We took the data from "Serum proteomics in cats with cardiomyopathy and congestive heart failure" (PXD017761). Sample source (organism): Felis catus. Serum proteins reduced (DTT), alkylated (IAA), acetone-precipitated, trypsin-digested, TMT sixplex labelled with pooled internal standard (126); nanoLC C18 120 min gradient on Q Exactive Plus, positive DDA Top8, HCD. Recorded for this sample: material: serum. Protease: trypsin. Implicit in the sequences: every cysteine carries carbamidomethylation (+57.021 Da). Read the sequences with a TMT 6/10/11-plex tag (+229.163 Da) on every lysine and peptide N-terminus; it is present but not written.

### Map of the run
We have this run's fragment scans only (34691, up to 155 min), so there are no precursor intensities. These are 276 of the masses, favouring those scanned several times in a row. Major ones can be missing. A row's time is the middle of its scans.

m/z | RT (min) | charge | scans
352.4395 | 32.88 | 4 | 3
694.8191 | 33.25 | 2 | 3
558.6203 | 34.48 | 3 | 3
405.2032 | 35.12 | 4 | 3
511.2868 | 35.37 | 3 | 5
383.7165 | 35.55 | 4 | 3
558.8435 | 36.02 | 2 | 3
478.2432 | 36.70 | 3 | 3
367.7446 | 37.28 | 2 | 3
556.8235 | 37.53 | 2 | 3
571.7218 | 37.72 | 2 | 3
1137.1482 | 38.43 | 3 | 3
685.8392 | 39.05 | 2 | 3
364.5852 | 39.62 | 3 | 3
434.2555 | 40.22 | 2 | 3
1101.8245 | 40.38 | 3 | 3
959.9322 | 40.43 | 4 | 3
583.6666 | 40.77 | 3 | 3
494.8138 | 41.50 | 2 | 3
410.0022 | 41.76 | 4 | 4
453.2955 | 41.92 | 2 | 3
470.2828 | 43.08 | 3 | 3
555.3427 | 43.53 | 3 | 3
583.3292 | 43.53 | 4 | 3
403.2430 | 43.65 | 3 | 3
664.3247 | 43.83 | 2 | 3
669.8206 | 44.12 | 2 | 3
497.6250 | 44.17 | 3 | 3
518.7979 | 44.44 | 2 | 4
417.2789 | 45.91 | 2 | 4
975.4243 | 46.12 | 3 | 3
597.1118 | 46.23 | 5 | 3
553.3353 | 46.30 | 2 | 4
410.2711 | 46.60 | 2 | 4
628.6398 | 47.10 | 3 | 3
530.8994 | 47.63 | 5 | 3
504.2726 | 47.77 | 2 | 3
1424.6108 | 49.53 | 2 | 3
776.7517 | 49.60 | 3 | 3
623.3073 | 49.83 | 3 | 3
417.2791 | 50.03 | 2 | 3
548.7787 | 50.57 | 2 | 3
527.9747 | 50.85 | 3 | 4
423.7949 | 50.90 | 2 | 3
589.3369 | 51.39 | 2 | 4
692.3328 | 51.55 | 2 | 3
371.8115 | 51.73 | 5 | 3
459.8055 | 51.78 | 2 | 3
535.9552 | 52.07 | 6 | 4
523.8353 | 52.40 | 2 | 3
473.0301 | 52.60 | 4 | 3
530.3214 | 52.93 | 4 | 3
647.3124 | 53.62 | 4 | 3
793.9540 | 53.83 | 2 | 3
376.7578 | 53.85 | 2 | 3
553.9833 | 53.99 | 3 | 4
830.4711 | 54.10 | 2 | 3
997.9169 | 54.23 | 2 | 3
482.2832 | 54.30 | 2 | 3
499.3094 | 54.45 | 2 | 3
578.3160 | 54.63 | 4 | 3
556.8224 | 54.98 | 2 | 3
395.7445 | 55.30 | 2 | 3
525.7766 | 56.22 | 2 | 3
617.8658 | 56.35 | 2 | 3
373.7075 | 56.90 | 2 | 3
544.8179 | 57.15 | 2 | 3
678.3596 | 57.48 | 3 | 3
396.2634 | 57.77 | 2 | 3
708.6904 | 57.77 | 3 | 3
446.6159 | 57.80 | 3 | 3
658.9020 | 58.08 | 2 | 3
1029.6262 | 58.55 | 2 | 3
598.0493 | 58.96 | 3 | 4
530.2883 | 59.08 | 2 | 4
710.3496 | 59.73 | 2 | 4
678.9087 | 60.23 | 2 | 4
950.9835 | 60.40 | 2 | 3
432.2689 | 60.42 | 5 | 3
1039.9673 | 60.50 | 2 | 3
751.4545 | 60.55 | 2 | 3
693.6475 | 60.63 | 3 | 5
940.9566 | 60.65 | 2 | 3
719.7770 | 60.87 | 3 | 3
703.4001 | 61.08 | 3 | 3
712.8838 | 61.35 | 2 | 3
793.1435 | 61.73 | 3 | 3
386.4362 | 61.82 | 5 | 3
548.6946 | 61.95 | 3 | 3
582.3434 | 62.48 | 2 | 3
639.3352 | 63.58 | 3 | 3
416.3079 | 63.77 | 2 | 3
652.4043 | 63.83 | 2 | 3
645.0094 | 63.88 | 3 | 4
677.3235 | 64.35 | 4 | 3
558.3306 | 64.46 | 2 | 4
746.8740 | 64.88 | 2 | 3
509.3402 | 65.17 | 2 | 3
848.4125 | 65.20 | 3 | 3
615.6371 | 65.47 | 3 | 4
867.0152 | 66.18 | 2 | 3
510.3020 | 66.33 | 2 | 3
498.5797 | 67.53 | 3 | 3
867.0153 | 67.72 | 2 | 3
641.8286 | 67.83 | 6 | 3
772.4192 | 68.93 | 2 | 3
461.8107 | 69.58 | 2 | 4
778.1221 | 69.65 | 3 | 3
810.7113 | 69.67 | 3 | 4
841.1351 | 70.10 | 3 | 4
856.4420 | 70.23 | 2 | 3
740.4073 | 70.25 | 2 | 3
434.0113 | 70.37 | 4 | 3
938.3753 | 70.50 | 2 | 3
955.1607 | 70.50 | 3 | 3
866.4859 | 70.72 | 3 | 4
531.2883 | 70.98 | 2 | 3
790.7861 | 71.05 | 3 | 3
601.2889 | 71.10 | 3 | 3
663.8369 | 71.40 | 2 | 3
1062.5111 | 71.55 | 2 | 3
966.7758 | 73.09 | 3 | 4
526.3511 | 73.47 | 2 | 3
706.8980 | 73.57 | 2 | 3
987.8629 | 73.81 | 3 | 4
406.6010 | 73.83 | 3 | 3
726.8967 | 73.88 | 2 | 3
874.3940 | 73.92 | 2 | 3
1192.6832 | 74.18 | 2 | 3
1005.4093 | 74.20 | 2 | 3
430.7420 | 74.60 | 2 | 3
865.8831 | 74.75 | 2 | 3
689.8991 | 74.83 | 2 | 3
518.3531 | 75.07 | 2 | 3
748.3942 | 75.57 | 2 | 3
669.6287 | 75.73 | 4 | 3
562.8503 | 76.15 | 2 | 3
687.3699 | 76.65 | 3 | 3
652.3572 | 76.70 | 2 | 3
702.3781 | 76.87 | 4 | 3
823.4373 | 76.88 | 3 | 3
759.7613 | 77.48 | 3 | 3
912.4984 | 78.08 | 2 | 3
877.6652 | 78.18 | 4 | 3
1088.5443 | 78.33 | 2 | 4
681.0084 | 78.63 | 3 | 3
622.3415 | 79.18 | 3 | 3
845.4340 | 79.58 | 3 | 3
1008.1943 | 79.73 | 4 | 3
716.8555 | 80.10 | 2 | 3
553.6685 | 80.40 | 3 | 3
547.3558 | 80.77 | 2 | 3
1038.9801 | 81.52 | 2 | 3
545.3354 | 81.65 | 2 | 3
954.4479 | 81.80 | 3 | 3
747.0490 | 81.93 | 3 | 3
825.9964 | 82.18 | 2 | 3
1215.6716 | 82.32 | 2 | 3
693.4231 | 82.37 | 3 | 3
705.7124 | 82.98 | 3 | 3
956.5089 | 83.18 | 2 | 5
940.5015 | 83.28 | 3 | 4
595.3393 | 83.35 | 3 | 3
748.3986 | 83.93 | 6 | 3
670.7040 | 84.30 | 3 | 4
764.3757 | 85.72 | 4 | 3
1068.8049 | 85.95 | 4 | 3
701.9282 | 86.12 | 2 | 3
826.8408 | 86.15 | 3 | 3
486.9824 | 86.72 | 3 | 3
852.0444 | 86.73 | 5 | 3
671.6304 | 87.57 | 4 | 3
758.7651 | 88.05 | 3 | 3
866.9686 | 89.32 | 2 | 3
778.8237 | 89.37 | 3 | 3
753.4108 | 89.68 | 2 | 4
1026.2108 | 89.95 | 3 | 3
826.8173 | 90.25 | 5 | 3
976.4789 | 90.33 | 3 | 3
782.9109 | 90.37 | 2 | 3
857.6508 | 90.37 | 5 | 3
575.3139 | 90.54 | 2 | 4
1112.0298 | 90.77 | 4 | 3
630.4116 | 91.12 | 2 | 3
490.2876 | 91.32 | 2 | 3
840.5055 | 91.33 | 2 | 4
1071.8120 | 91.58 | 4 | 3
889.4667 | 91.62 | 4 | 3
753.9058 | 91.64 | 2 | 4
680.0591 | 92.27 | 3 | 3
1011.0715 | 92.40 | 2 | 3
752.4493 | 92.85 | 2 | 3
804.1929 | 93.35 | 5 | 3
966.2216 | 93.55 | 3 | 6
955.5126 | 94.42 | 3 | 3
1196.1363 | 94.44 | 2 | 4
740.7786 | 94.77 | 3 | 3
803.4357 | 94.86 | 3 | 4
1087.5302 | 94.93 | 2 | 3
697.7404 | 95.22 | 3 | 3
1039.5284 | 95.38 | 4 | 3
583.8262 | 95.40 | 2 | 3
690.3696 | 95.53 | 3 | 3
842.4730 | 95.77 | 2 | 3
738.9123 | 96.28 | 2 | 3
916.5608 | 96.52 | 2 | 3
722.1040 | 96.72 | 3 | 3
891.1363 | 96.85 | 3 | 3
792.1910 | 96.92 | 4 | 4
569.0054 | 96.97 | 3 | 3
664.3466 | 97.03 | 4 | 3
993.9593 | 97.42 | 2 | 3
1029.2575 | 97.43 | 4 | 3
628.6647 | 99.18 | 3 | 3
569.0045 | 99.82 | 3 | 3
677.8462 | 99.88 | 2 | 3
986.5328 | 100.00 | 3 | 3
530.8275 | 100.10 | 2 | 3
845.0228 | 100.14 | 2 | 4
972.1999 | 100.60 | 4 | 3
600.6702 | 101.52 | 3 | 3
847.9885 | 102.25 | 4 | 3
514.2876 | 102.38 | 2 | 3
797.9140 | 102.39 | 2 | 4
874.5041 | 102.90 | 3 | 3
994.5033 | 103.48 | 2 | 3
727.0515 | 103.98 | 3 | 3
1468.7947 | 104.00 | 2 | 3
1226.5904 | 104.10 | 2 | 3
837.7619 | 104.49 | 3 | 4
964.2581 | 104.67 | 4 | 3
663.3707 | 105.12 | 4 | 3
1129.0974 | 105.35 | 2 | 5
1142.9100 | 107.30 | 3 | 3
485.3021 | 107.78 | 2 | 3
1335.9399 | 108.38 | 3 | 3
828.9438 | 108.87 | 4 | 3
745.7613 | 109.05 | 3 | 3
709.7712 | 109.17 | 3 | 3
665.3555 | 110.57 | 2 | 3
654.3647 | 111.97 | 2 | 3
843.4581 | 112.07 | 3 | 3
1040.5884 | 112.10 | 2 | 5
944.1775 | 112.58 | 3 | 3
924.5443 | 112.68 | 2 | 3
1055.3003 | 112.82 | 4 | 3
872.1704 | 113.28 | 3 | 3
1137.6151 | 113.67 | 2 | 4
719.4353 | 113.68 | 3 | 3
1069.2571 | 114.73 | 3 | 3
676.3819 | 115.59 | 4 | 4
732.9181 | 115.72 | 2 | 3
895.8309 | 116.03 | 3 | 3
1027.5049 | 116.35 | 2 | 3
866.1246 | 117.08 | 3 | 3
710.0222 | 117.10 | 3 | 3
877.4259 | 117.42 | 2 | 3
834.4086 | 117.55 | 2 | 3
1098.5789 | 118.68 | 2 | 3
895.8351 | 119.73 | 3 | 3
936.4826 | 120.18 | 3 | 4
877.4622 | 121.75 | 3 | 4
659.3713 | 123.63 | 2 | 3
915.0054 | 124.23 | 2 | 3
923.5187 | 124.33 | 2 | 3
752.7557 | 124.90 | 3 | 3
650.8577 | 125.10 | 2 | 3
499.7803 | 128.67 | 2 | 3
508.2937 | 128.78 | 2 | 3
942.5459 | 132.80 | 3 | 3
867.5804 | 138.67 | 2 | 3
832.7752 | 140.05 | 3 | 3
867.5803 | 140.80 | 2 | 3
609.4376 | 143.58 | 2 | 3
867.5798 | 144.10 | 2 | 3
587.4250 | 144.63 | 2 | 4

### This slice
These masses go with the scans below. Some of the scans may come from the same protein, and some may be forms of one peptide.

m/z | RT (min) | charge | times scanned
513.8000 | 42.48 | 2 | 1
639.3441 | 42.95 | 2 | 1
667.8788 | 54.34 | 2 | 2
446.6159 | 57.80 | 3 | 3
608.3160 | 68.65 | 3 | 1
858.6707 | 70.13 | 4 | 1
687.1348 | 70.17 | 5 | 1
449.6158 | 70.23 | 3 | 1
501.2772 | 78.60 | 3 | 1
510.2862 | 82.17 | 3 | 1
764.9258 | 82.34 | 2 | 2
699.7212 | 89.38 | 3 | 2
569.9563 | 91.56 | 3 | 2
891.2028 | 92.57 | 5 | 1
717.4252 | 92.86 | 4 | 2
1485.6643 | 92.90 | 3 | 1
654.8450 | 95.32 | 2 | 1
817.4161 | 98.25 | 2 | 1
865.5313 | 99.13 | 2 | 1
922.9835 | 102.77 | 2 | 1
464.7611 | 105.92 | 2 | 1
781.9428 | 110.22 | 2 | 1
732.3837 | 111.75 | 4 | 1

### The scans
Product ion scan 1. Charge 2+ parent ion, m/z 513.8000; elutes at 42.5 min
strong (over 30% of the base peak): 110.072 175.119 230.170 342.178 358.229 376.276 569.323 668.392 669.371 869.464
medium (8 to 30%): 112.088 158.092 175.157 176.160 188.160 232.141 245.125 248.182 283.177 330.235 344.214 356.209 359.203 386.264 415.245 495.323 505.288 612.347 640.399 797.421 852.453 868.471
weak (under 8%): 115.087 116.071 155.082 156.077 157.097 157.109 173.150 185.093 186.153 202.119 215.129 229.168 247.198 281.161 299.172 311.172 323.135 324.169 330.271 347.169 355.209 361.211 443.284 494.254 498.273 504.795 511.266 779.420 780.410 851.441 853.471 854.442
Candidate peptides:
* QGPGVPSR, confident, 98%
Annotation:
175.12  y1
359.20  y3
612.35  y6
669.37  y7
358.23  b1
569.32  b4
668.39  b5
157.11  y1-H2O
158.09  y1-NH3
245.13  y2-NH3
342.18  y3-NH3
330.24  a1
640.40  a5
504.80  prec-H2O²⁺
505.29  prec-NH3²⁺
311.17  int(GPGV)
112.09  immonium R-NH3
230.17  tag ion

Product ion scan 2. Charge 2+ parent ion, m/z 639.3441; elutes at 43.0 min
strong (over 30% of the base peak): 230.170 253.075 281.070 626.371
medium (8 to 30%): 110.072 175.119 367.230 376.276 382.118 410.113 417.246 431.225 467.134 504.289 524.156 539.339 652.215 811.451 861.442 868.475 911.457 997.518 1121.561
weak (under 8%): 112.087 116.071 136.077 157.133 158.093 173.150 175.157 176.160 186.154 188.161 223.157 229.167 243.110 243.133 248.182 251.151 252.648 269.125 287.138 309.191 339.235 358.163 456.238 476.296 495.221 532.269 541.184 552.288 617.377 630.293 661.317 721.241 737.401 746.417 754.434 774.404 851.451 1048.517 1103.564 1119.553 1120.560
Candidate peptides:
* HHLEDLER, confident, 99%
Annotation:
175.12  y1
417.25  y3
532.27  y4
661.32  y5
774.40  y6
911.46  y7
456.24  y7²⁺
367.23  b1
504.29  b2
617.38  b3
746.42  b4
861.44  b5
431.23  b5²⁺
1103.56  b7
552.29  b7²⁺
158.09  y1-NH3
287.14  y2-NH3
339.24  a1
476.30  a2
358.16  int(LED)
495.22  int(HLED)
110.07  immonium H
112.09  immonium R-NH3
230.17  tag ion

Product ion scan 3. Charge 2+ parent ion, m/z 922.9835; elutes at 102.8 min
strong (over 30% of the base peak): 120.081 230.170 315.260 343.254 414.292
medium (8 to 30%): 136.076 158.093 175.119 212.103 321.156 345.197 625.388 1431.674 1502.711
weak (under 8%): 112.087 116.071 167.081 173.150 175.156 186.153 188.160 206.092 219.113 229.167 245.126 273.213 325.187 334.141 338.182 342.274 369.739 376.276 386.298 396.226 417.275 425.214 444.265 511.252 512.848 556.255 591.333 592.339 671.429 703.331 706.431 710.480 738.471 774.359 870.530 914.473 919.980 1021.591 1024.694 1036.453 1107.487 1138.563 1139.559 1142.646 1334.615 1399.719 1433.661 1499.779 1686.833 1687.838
Candidate peptides:
* IAPNLADFAFSMYR, confident, 99%
Annotation:
175.12  y1
338.18  y2
556.26  y4
703.33  y5
774.36  y6
1036.45  y8
1107.49  y9
1334.62  y11
1431.67  y12
1502.71  y13
343.25  b1
414.29  b2
625.39  b4
738.47  b5
1142.65  b9
158.09  y1-NH3
321.16  y2-NH3
315.26  a1
386.30  a2
710.48  a5
914.47  prec-NH3²⁺
212.10  int(PN)
219.11  int(FA)
325.19  int(PNL)
334.14  int(ADF)
396.23  int(APNL)
511.25  int(PNLAD)
112.09  immonium R-NH3
120.08  immonium F
136.08  immonium Y
230.17  tag ion

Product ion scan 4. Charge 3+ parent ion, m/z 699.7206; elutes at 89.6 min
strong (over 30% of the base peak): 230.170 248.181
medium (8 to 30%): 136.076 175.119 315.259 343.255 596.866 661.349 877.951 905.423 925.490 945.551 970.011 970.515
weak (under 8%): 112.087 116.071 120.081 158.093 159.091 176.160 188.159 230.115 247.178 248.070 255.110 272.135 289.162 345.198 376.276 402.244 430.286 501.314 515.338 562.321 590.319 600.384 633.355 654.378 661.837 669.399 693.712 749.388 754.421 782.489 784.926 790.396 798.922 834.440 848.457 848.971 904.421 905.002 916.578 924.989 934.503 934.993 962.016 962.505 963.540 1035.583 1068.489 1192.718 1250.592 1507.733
Candidate peptides: none found

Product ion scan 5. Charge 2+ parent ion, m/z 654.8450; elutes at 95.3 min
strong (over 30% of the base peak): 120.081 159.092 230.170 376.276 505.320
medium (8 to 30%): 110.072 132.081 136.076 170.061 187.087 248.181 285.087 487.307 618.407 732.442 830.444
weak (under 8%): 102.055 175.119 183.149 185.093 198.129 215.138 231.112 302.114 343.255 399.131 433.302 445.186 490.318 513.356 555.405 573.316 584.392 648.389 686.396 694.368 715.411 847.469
Candidate peptides: unknown

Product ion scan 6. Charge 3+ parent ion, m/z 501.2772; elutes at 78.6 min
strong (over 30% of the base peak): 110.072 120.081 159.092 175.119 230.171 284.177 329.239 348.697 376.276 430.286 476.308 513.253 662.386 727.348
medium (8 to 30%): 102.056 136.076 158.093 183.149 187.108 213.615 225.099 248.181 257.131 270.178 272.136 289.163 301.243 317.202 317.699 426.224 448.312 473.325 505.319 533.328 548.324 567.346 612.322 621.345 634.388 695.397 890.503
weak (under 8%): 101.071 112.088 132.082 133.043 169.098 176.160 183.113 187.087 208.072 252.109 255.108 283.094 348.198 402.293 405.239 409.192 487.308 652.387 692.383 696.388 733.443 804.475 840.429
Candidate peptides:
* VFWLDVSHNR, confident, 99%
Annotation:
175.12  y1
289.16  y2
426.22  y3
213.62  y3²⁺
513.25  y4
257.13  y4²⁺
612.32  y5
727.35  y6
840.43  y7
329.24  b1
476.31  b2
662.39  b3
890.50  b5
158.09  y1-NH3
272.14  y2-NH3
409.19  y3-NH3
301.24  a1
448.31  a2
634.39  a3
169.10  int(VS-H2O)
187.11  int(VS)
225.10  int(SH)
252.11  int(HN)
110.07  immonium H
112.09  immonium R-NH3
120.08  immonium F
159.09  immonium W
230.17  tag ion

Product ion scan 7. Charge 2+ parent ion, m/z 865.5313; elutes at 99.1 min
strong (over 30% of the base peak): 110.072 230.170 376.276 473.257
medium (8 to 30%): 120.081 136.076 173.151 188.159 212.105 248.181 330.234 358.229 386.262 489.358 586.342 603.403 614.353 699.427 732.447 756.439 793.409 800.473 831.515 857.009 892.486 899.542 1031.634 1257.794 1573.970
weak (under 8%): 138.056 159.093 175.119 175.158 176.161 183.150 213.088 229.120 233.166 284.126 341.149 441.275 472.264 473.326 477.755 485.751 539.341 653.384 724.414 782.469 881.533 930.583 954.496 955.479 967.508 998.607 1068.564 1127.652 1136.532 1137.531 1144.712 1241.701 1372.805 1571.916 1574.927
Candidate peptides:
* QDLLTVVENLK, confident, 99%
Annotation:
376.28  y1
489.36  y2
603.40  y3
732.45  y4
831.52  y5
930.58  y6
1031.63  y7
1144.71  y8
1257.79  y9
358.23  b1
473.26  b2
586.34  b3
699.43  b4
800.47  b5
899.54  b6
998.61  b7
1127.65  b8
1241.70  b9
782.47  b5-H2O
881.53  b6-H2O
330.23  a1
857.01  prec-NH3²⁺
229.12  int(DL)
230.17  tag ion

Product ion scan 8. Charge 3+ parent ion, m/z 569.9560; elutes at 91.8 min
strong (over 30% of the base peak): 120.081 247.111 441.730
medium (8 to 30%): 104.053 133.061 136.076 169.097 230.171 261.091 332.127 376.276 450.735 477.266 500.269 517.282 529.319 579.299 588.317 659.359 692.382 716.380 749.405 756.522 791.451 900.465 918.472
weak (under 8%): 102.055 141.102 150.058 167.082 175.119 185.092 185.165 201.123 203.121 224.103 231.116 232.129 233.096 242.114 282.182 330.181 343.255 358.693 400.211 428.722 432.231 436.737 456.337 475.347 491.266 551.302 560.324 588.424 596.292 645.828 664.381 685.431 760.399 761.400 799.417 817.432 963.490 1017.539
Candidate peptides:
* GTEAAGTTVMEAIPM, confident, 99%
Annotation:
150.06  y1
247.11  y2
517.28  b3
588.32  b4
659.36  b5
716.38  b6
817.43  b7
918.47  b8
1017.54  b9
799.42  b7-H2O
900.47  b8-H2O
560.32  a4
282.18  int(AIP)
332.13  int(MEA)
102.06  immonium E
104.05  immonium M
230.17  tag ion

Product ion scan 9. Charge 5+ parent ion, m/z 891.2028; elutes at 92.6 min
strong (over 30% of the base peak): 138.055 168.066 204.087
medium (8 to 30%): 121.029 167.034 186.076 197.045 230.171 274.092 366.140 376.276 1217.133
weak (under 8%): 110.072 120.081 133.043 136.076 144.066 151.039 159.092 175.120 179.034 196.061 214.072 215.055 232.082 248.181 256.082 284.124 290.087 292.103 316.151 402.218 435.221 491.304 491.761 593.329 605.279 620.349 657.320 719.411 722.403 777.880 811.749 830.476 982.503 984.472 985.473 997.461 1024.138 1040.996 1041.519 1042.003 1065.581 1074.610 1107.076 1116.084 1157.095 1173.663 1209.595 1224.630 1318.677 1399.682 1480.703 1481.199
Candidate peptides:
* GDTHTQILEGLGFNLTER, glycosylated (about 2222 Da of glycan, composition uncertain), fairly confident, 90%
Annotation:
175.12  y1
402.22  b2
435.22  b6²⁺
982.50  b7
491.76  b7²⁺
1224.63  b9
138.06  HexNAc fragment oxonium
144.07  HexNAc fragment oxonium
168.07  HexNAc-2H2O oxonium
186.08  HexNAc-H2O oxonium
204.09  HexNAc oxonium
274.09  NeuAc-H2O oxonium
292.10  NeuAc oxonium
366.14  HexHexNAc oxonium
811.75  Y1³⁺
1041.52  Y5³⁺
1217.13  Y1²⁺
1318.68  Y2²⁺
1399.68  Y3²⁺
1480.70  Y4²⁺
110.07  immonium H
120.08  immonium F
230.17  tag ion
1481.20  Y4²⁺ iso1

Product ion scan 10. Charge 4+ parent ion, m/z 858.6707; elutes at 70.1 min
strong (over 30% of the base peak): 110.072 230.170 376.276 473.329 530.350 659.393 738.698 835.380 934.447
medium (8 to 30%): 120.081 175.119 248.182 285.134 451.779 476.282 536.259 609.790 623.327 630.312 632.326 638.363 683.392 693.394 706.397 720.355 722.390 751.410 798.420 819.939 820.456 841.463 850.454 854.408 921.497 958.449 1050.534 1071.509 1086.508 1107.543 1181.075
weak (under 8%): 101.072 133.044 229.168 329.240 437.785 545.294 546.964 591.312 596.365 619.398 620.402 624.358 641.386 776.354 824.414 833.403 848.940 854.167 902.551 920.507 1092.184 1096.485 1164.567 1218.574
Candidate peptides:
* WEKPFEPEHTTEEDFHVDEDTTVR, confident, 99%
Annotation:
175.12  y1
476.28  y4
591.31  y5
720.36  y6
835.38  y7
934.45  y8
1071.51  y9
536.26  y9²⁺
1218.57  y10
609.79  y10²⁺
545.29  b2
902.55  b3
451.78  b3²⁺
638.36  b6²⁺
751.41  b8²⁺
819.94  b9²⁺
546.96  b9³⁺
1107.54  b14²⁺
738.70  b14³⁺
1181.08  b15²⁺
833.40  b16³⁺
1086.51  b23³⁺
854.17  prec-H2O⁴⁺
854.41  prec-NH3⁴⁺
285.13  int(FH)
110.07  immonium H
120.08  immonium F
230.17  tag ion

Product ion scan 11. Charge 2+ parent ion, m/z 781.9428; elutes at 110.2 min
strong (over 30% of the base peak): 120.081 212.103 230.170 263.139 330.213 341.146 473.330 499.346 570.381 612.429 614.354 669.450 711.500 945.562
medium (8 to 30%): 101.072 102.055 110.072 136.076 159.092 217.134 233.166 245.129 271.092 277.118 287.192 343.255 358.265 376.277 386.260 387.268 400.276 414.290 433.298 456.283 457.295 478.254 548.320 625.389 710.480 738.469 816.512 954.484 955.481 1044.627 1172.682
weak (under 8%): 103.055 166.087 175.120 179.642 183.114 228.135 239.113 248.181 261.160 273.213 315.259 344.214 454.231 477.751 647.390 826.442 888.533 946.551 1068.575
Candidate peptides:
* NLLVFEVQQPF, confident, 99%
Annotation:
166.09  y1
263.14  y2
344.21  b1
457.30  b2
570.38  b3
669.45  b4
816.51  b5
945.56  b6
1044.63  b7
1172.68  b8
245.13  y2-H2O
101.07  immonium Q
102.06  immonium E
120.08  immonium F
230.17  tag ion

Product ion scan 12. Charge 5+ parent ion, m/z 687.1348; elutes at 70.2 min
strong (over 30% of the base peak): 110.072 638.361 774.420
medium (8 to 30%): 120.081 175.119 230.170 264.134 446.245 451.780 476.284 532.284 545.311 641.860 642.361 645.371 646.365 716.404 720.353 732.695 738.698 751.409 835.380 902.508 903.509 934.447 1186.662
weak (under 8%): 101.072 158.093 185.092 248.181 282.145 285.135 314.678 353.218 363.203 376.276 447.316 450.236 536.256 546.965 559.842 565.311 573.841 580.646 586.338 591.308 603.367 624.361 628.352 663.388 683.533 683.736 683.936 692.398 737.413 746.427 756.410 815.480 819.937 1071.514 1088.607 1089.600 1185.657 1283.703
Same neutral mass as scan 10, in a different charge state and at about the same time. Recurring here: that scan's y1, y4, y5, y6, y7, y8, y9 and y9²⁺.
Candidate peptides:
* WEKPFEPEHTTEEDFHVDEDTTVR, confident, 99%
Annotation:
175.12  y1
476.28  y4
591.31  y5
720.35  y6
835.38  y7
934.45  y8
1071.51  y9
536.26  y9²⁺
451.78  b3²⁺
573.84  b5²⁺
638.36  b6²⁺
751.41  b8²⁺
819.94  b9²⁺
546.97  b9³⁺
580.65  b10³⁺
738.70  b14³⁺
158.09  y1-NH3
683.53  prec-H2O⁵⁺
683.74  prec-NH3⁵⁺
285.14  int(FH)
110.07  immonium H
120.08  immonium F
230.17  tag ion
683.94  prec-NH3⁵⁺ iso1

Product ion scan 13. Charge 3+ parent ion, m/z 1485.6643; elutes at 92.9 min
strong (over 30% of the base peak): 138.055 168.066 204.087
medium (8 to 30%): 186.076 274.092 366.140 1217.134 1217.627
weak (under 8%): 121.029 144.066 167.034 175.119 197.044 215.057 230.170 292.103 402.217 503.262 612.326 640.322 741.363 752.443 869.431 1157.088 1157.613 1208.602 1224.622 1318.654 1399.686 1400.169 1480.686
Candidate peptides:
* GDTHTQILEGLGFNLTER with an N-glycan of about 2223 Da, composition not settled, taking the precursor as the M+2 isotope peak, fairly confident, 90%
Annotation:
175.12  y1
402.22  b2
503.26  b3
640.32  b4
741.36  b5
869.43  b6
1224.62  b9
612.33  a4
138.06  HexNAc fragment oxonium
144.07  HexNAc fragment oxonium
168.07  HexNAc-2H2O oxonium
186.08  HexNAc-H2O oxonium
204.09  HexNAc oxonium
366.14  HexHexNAc oxonium
1217.13  Y1²⁺
1318.65  Y2²⁺
1399.69  Y3²⁺
230.17  tag ion
1217.63  Y1²⁺ iso1

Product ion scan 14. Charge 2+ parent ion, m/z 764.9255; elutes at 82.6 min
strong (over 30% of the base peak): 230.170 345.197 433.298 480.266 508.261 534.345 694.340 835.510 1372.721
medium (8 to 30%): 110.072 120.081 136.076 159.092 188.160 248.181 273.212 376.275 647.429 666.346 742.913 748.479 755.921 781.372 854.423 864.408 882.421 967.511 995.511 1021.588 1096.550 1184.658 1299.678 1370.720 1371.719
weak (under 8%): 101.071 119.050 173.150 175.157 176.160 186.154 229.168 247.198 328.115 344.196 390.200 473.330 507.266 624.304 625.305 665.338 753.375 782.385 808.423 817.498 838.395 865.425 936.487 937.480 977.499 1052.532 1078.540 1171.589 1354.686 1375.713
Candidate peptides:
* DYWSTLTGK, confident, 99%
Annotation:
376.28  y1
433.30  y2
534.35  y3
647.43  y4
748.48  y5
835.51  y6
1021.59  y7
1184.66  y8
345.20  b1
508.26  b2
694.34  b3
781.37  b4
882.42  b5
995.51  b6
1096.55  b7
817.50  y6-H2O
864.41  b5-H2O
977.50  b6-H2O
1078.54  b7-H2O
480.27  a2
666.35  a3
753.38  a4
854.42  a5
967.51  a6
755.92  prec-H2O²⁺
136.08  immonium Y
159.09  immonium W
230.17  tag ion

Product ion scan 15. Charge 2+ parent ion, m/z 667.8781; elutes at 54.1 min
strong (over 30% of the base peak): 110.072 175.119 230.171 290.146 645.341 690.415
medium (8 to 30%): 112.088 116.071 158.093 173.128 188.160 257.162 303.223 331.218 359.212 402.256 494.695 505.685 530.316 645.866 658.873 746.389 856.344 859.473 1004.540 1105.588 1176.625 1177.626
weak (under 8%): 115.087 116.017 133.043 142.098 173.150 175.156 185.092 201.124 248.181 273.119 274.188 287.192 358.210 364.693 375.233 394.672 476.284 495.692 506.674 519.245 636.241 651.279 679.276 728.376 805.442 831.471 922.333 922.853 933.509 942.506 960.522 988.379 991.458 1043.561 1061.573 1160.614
Candidate peptides:
* TAQDTLTTVR, confident, 99%
Annotation:
175.12  y1
274.19  y2
375.23  y3
476.28  y4
690.42  y6
805.44  y7
933.51  y8
1004.54  y9
331.22  b1
402.26  b2
530.32  b3
645.34  b4
746.39  b5
859.47  b6
960.52  b7
1061.57  b8
158.09  y1-NH3
257.16  y2-NH3
358.21  y3-NH3
728.38  b5-H2O
942.51  b7-H2O
1043.56  b8-H2O
303.22  a1
658.87  prec-H2O²⁺
173.13  int(TV-CO)
201.12  int(TV)
112.09  immonium R-NH3
230.17  tag ion

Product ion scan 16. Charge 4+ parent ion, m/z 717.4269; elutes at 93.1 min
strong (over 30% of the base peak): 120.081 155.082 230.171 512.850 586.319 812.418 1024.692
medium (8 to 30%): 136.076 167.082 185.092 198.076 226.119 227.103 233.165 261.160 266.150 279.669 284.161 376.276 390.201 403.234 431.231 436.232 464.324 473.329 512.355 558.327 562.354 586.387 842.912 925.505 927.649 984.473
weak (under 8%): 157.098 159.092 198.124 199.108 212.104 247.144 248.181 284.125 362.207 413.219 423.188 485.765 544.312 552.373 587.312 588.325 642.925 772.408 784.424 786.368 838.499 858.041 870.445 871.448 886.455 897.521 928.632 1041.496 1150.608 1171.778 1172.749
Candidate peptides:
* CPVPELLGGPSVFIFPPKPK, confident, 99%
Annotation:
376.28  y1
473.33  y2
927.65  y4
464.32  y4²⁺
1024.69  y5
512.85  y5²⁺
586.39  y6²⁺
642.93  y7²⁺
858.04  y11²⁺
390.20  b1
586.32  b3
812.42  b5
925.51  b6
362.21  a1
558.33  a3
784.42  a5
155.08  int(GP)
157.10  int(PS-CO)
167.08  int(PS-H2O)
185.09  int(PS)
199.11  int(PE-CO)
212.10  int(GGP)
227.10  int(PE)
233.17  int(FI-CO)
247.14  int(VF)
261.16  int(FI)
266.15  int(PSV-H2O)
284.16  int(PSV)
431.23  int(PSVF)
544.31  int(PSVFI)
552.37  int(PPK)
120.08  immonium F
230.17  tag ion

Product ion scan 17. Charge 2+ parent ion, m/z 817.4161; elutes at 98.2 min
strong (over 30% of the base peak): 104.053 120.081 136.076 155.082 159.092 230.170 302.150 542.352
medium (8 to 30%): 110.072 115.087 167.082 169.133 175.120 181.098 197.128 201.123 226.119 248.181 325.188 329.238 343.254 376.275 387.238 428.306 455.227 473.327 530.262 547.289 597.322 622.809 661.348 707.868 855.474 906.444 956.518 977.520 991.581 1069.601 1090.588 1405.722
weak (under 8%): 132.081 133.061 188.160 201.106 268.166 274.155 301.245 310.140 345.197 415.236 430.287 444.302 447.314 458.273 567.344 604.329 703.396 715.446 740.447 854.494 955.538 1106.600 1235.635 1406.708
Candidate peptides: not identified

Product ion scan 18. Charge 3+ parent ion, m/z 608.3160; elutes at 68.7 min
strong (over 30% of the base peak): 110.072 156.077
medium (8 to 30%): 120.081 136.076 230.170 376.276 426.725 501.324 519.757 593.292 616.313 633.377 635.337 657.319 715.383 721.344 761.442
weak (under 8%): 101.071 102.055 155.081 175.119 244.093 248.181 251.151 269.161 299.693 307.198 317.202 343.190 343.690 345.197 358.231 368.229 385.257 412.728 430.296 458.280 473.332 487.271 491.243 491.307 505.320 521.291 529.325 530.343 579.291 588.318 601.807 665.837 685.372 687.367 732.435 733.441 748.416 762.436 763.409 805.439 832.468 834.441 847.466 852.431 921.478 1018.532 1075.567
Candidate peptides:
* AEGEVHEGFQQLLH, confident, 99%
Annotation:
156.08  y1
269.16  y2
487.27  b3
616.31  b4
715.38  b5
852.43  b6
426.73  b6²⁺
491.24  b7²⁺
519.76  b8²⁺
593.29  b9²⁺
657.32  b10²⁺
721.34  b11²⁺
834.44  b13²⁺
251.15  y2-H2O
588.32  a4
101.07  immonium Q
102.06  immonium E
110.07  immonium H
120.08  immonium F
230.17  tag ion

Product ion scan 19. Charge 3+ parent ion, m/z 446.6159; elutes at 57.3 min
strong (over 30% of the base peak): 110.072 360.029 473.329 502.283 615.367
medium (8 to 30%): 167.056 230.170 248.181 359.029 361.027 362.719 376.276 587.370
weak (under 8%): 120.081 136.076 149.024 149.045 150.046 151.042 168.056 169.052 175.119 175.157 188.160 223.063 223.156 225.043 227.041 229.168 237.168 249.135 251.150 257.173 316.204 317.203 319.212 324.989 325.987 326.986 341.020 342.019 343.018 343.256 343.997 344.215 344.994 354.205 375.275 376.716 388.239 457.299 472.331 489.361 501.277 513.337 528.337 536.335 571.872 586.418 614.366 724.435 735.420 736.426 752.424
Candidate peptides:
* SANLHLPK, confident, 99%
Annotation:
376.28  y1
473.33  y2
237.17  y2²⁺
586.42  y3
317.20  b1
388.24  b2
502.28  b3
615.37  b4
752.42  b5
376.72  b5²⁺
587.37  a4
724.44  a5
223.16  int(LH-CO)
251.15  int(LH)
110.07  immonium H
230.17  tag ion

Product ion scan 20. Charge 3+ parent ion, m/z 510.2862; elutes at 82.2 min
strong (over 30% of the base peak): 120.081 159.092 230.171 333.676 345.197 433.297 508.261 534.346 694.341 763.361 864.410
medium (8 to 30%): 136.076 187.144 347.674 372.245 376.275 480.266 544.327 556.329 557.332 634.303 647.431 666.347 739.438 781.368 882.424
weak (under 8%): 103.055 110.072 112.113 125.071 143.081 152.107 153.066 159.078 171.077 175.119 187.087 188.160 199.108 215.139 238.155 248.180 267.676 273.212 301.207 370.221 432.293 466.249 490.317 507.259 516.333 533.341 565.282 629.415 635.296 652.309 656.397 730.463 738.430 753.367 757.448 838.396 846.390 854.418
Same neutral mass as scan 14, at another charge and at about the same time. Recurring here: scan 14's b2, b3, b4, b5, y1, y2, y3 and y4.
Candidate peptides:
* DYWSTLTGK, confident, 99%
Annotation:
376.28  y1
433.30  y2
534.35  y3
267.68  y3²⁺
647.43  y4
345.20  b1
508.26  b2
694.34  b3
781.37  b4
882.42  b5
516.33  y3-H2O
629.42  y4-H2O
730.46  y5-H2O
763.36  b4-H2O
864.41  b5-H2O
480.27  a2
666.35  a3
159.08  int(TG)
187.14  int(TL-CO)
215.14  int(TL)
136.08  immonium Y
159.09  immonium W
230.17  tag ion

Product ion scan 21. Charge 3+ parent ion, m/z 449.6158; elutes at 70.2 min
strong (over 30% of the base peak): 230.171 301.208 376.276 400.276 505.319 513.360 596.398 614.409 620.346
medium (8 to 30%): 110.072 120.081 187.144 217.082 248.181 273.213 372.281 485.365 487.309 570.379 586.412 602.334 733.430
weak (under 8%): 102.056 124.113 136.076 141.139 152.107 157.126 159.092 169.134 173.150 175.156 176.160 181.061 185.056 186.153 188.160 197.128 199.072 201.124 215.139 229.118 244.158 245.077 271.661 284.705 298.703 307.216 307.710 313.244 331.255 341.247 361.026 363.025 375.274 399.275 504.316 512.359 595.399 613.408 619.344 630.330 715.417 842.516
Candidate peptides:
* AVLTIDEK, confident, 99%
Annotation:
376.28  y1
505.32  y2
620.35  y3
733.43  y4
301.21  b1
400.28  b2
513.36  b3
614.41  b4
842.52  b6
487.31  y2-H2O
244.16  y2-H2O²⁺
602.33  y3-H2O
715.42  y4-H2O
596.40  b4-H2O
273.21  a1
372.28  a2
485.37  a3
586.41  a4
187.14  int(LT-CO)
197.13  int(LT-H2O)
201.12  int(ID-CO)
215.14  int(LT)
217.08  int(DE-CO)
229.12  int(ID)
245.08  int(DE)
102.06  immonium E
230.17  tag ion

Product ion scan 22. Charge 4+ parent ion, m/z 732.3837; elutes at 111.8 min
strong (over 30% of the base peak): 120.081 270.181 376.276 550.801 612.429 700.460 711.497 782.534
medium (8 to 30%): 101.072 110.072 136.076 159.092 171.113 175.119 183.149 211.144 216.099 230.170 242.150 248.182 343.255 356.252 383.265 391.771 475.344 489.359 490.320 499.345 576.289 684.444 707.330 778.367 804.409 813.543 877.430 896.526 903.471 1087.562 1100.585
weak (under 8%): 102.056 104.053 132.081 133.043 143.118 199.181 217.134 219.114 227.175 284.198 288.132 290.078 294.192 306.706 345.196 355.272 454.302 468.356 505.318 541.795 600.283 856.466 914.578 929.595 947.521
Candidate peptides: no reliable match

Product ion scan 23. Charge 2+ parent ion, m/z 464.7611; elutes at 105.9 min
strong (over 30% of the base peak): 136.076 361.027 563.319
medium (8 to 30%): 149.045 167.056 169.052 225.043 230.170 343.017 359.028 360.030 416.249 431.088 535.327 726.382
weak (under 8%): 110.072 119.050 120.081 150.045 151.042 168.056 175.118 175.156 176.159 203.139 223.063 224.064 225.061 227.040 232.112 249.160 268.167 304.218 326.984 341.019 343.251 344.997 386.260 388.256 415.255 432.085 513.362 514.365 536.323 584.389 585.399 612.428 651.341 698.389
Candidate peptides: unknown

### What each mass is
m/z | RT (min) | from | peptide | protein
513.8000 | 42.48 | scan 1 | QGPGVPSR | Ig lambda variable (A0A291NHB4)
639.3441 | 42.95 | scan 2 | HHLEDLER | SERPING1
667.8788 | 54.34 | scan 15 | TAQDTLTTVR | APOC3
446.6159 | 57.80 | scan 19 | SANLHLPK | SERPINA4
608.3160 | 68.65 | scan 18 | AEGEVHEGFQQLLH | SERPINA4
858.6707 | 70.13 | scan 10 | WEKPFEPEHTTEEDFHVDEDTTVR | SERPINA4
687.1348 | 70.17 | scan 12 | WEKPFEPEHTTEEDFHVDEDTTVR | SERPINA4
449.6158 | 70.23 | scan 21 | AVLTIDEK | SERPINA4
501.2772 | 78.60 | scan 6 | VFWLDVSHNR | IGFALS
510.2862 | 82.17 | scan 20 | DYWSTLTGK | APOC3
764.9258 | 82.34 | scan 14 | DYWSTLTGK | APOC3
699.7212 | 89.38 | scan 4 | unknown | -
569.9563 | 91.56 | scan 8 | GTEAAGTTVMEAIPM | SERPINA4
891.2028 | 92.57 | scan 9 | GDTHTQILEGLGFNLTER, glycosylated (about 2222 Da of glycan, composition uncertain) | SERPINA4
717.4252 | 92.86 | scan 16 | CPVPELLGGPSVFIFPPKPK | -
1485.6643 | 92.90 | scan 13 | GDTHTQILEGLGFNLTER, glycosylated (about 2223 Da of glycan, composition uncertain), taking the precursor as the M+2 isotope peak | SERPINA4
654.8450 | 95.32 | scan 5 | unknown | -
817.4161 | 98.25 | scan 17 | unknown | -
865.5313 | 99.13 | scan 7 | QDLLTVVENLK | SERPING1
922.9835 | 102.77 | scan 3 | IAPNLADFAFSMYR | SERPINA4
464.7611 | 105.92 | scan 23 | unknown | -
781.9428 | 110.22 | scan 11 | NLLVFEVQQPF | SERPING1
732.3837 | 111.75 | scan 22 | unknown | -

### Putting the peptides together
- Scans 2, 7 and 11: 3 peptides of Serpin domain-containing protein (SERPING1, A0ABI7Y7Z6). These scans cover residues 377-384, 419-429 and 479-489 of its 512 residues.
- Scans 3, 8, 9, 10, 12, 13, 18, 19 and 21: 7 peptides of Serpin domain-containing protein (SERPINA4, A0ABI7Y024). These scans cover residues 117-130, 161-192, 285-308, 374-381 and 427-449 of its 500 residues.
- Scans 14, 15 and 20: 2 peptides of Apolipoprotein C-III (APOC3, A0ABI7YC48). These scans cover residues 90-99 and 120-128 of its 148 residues.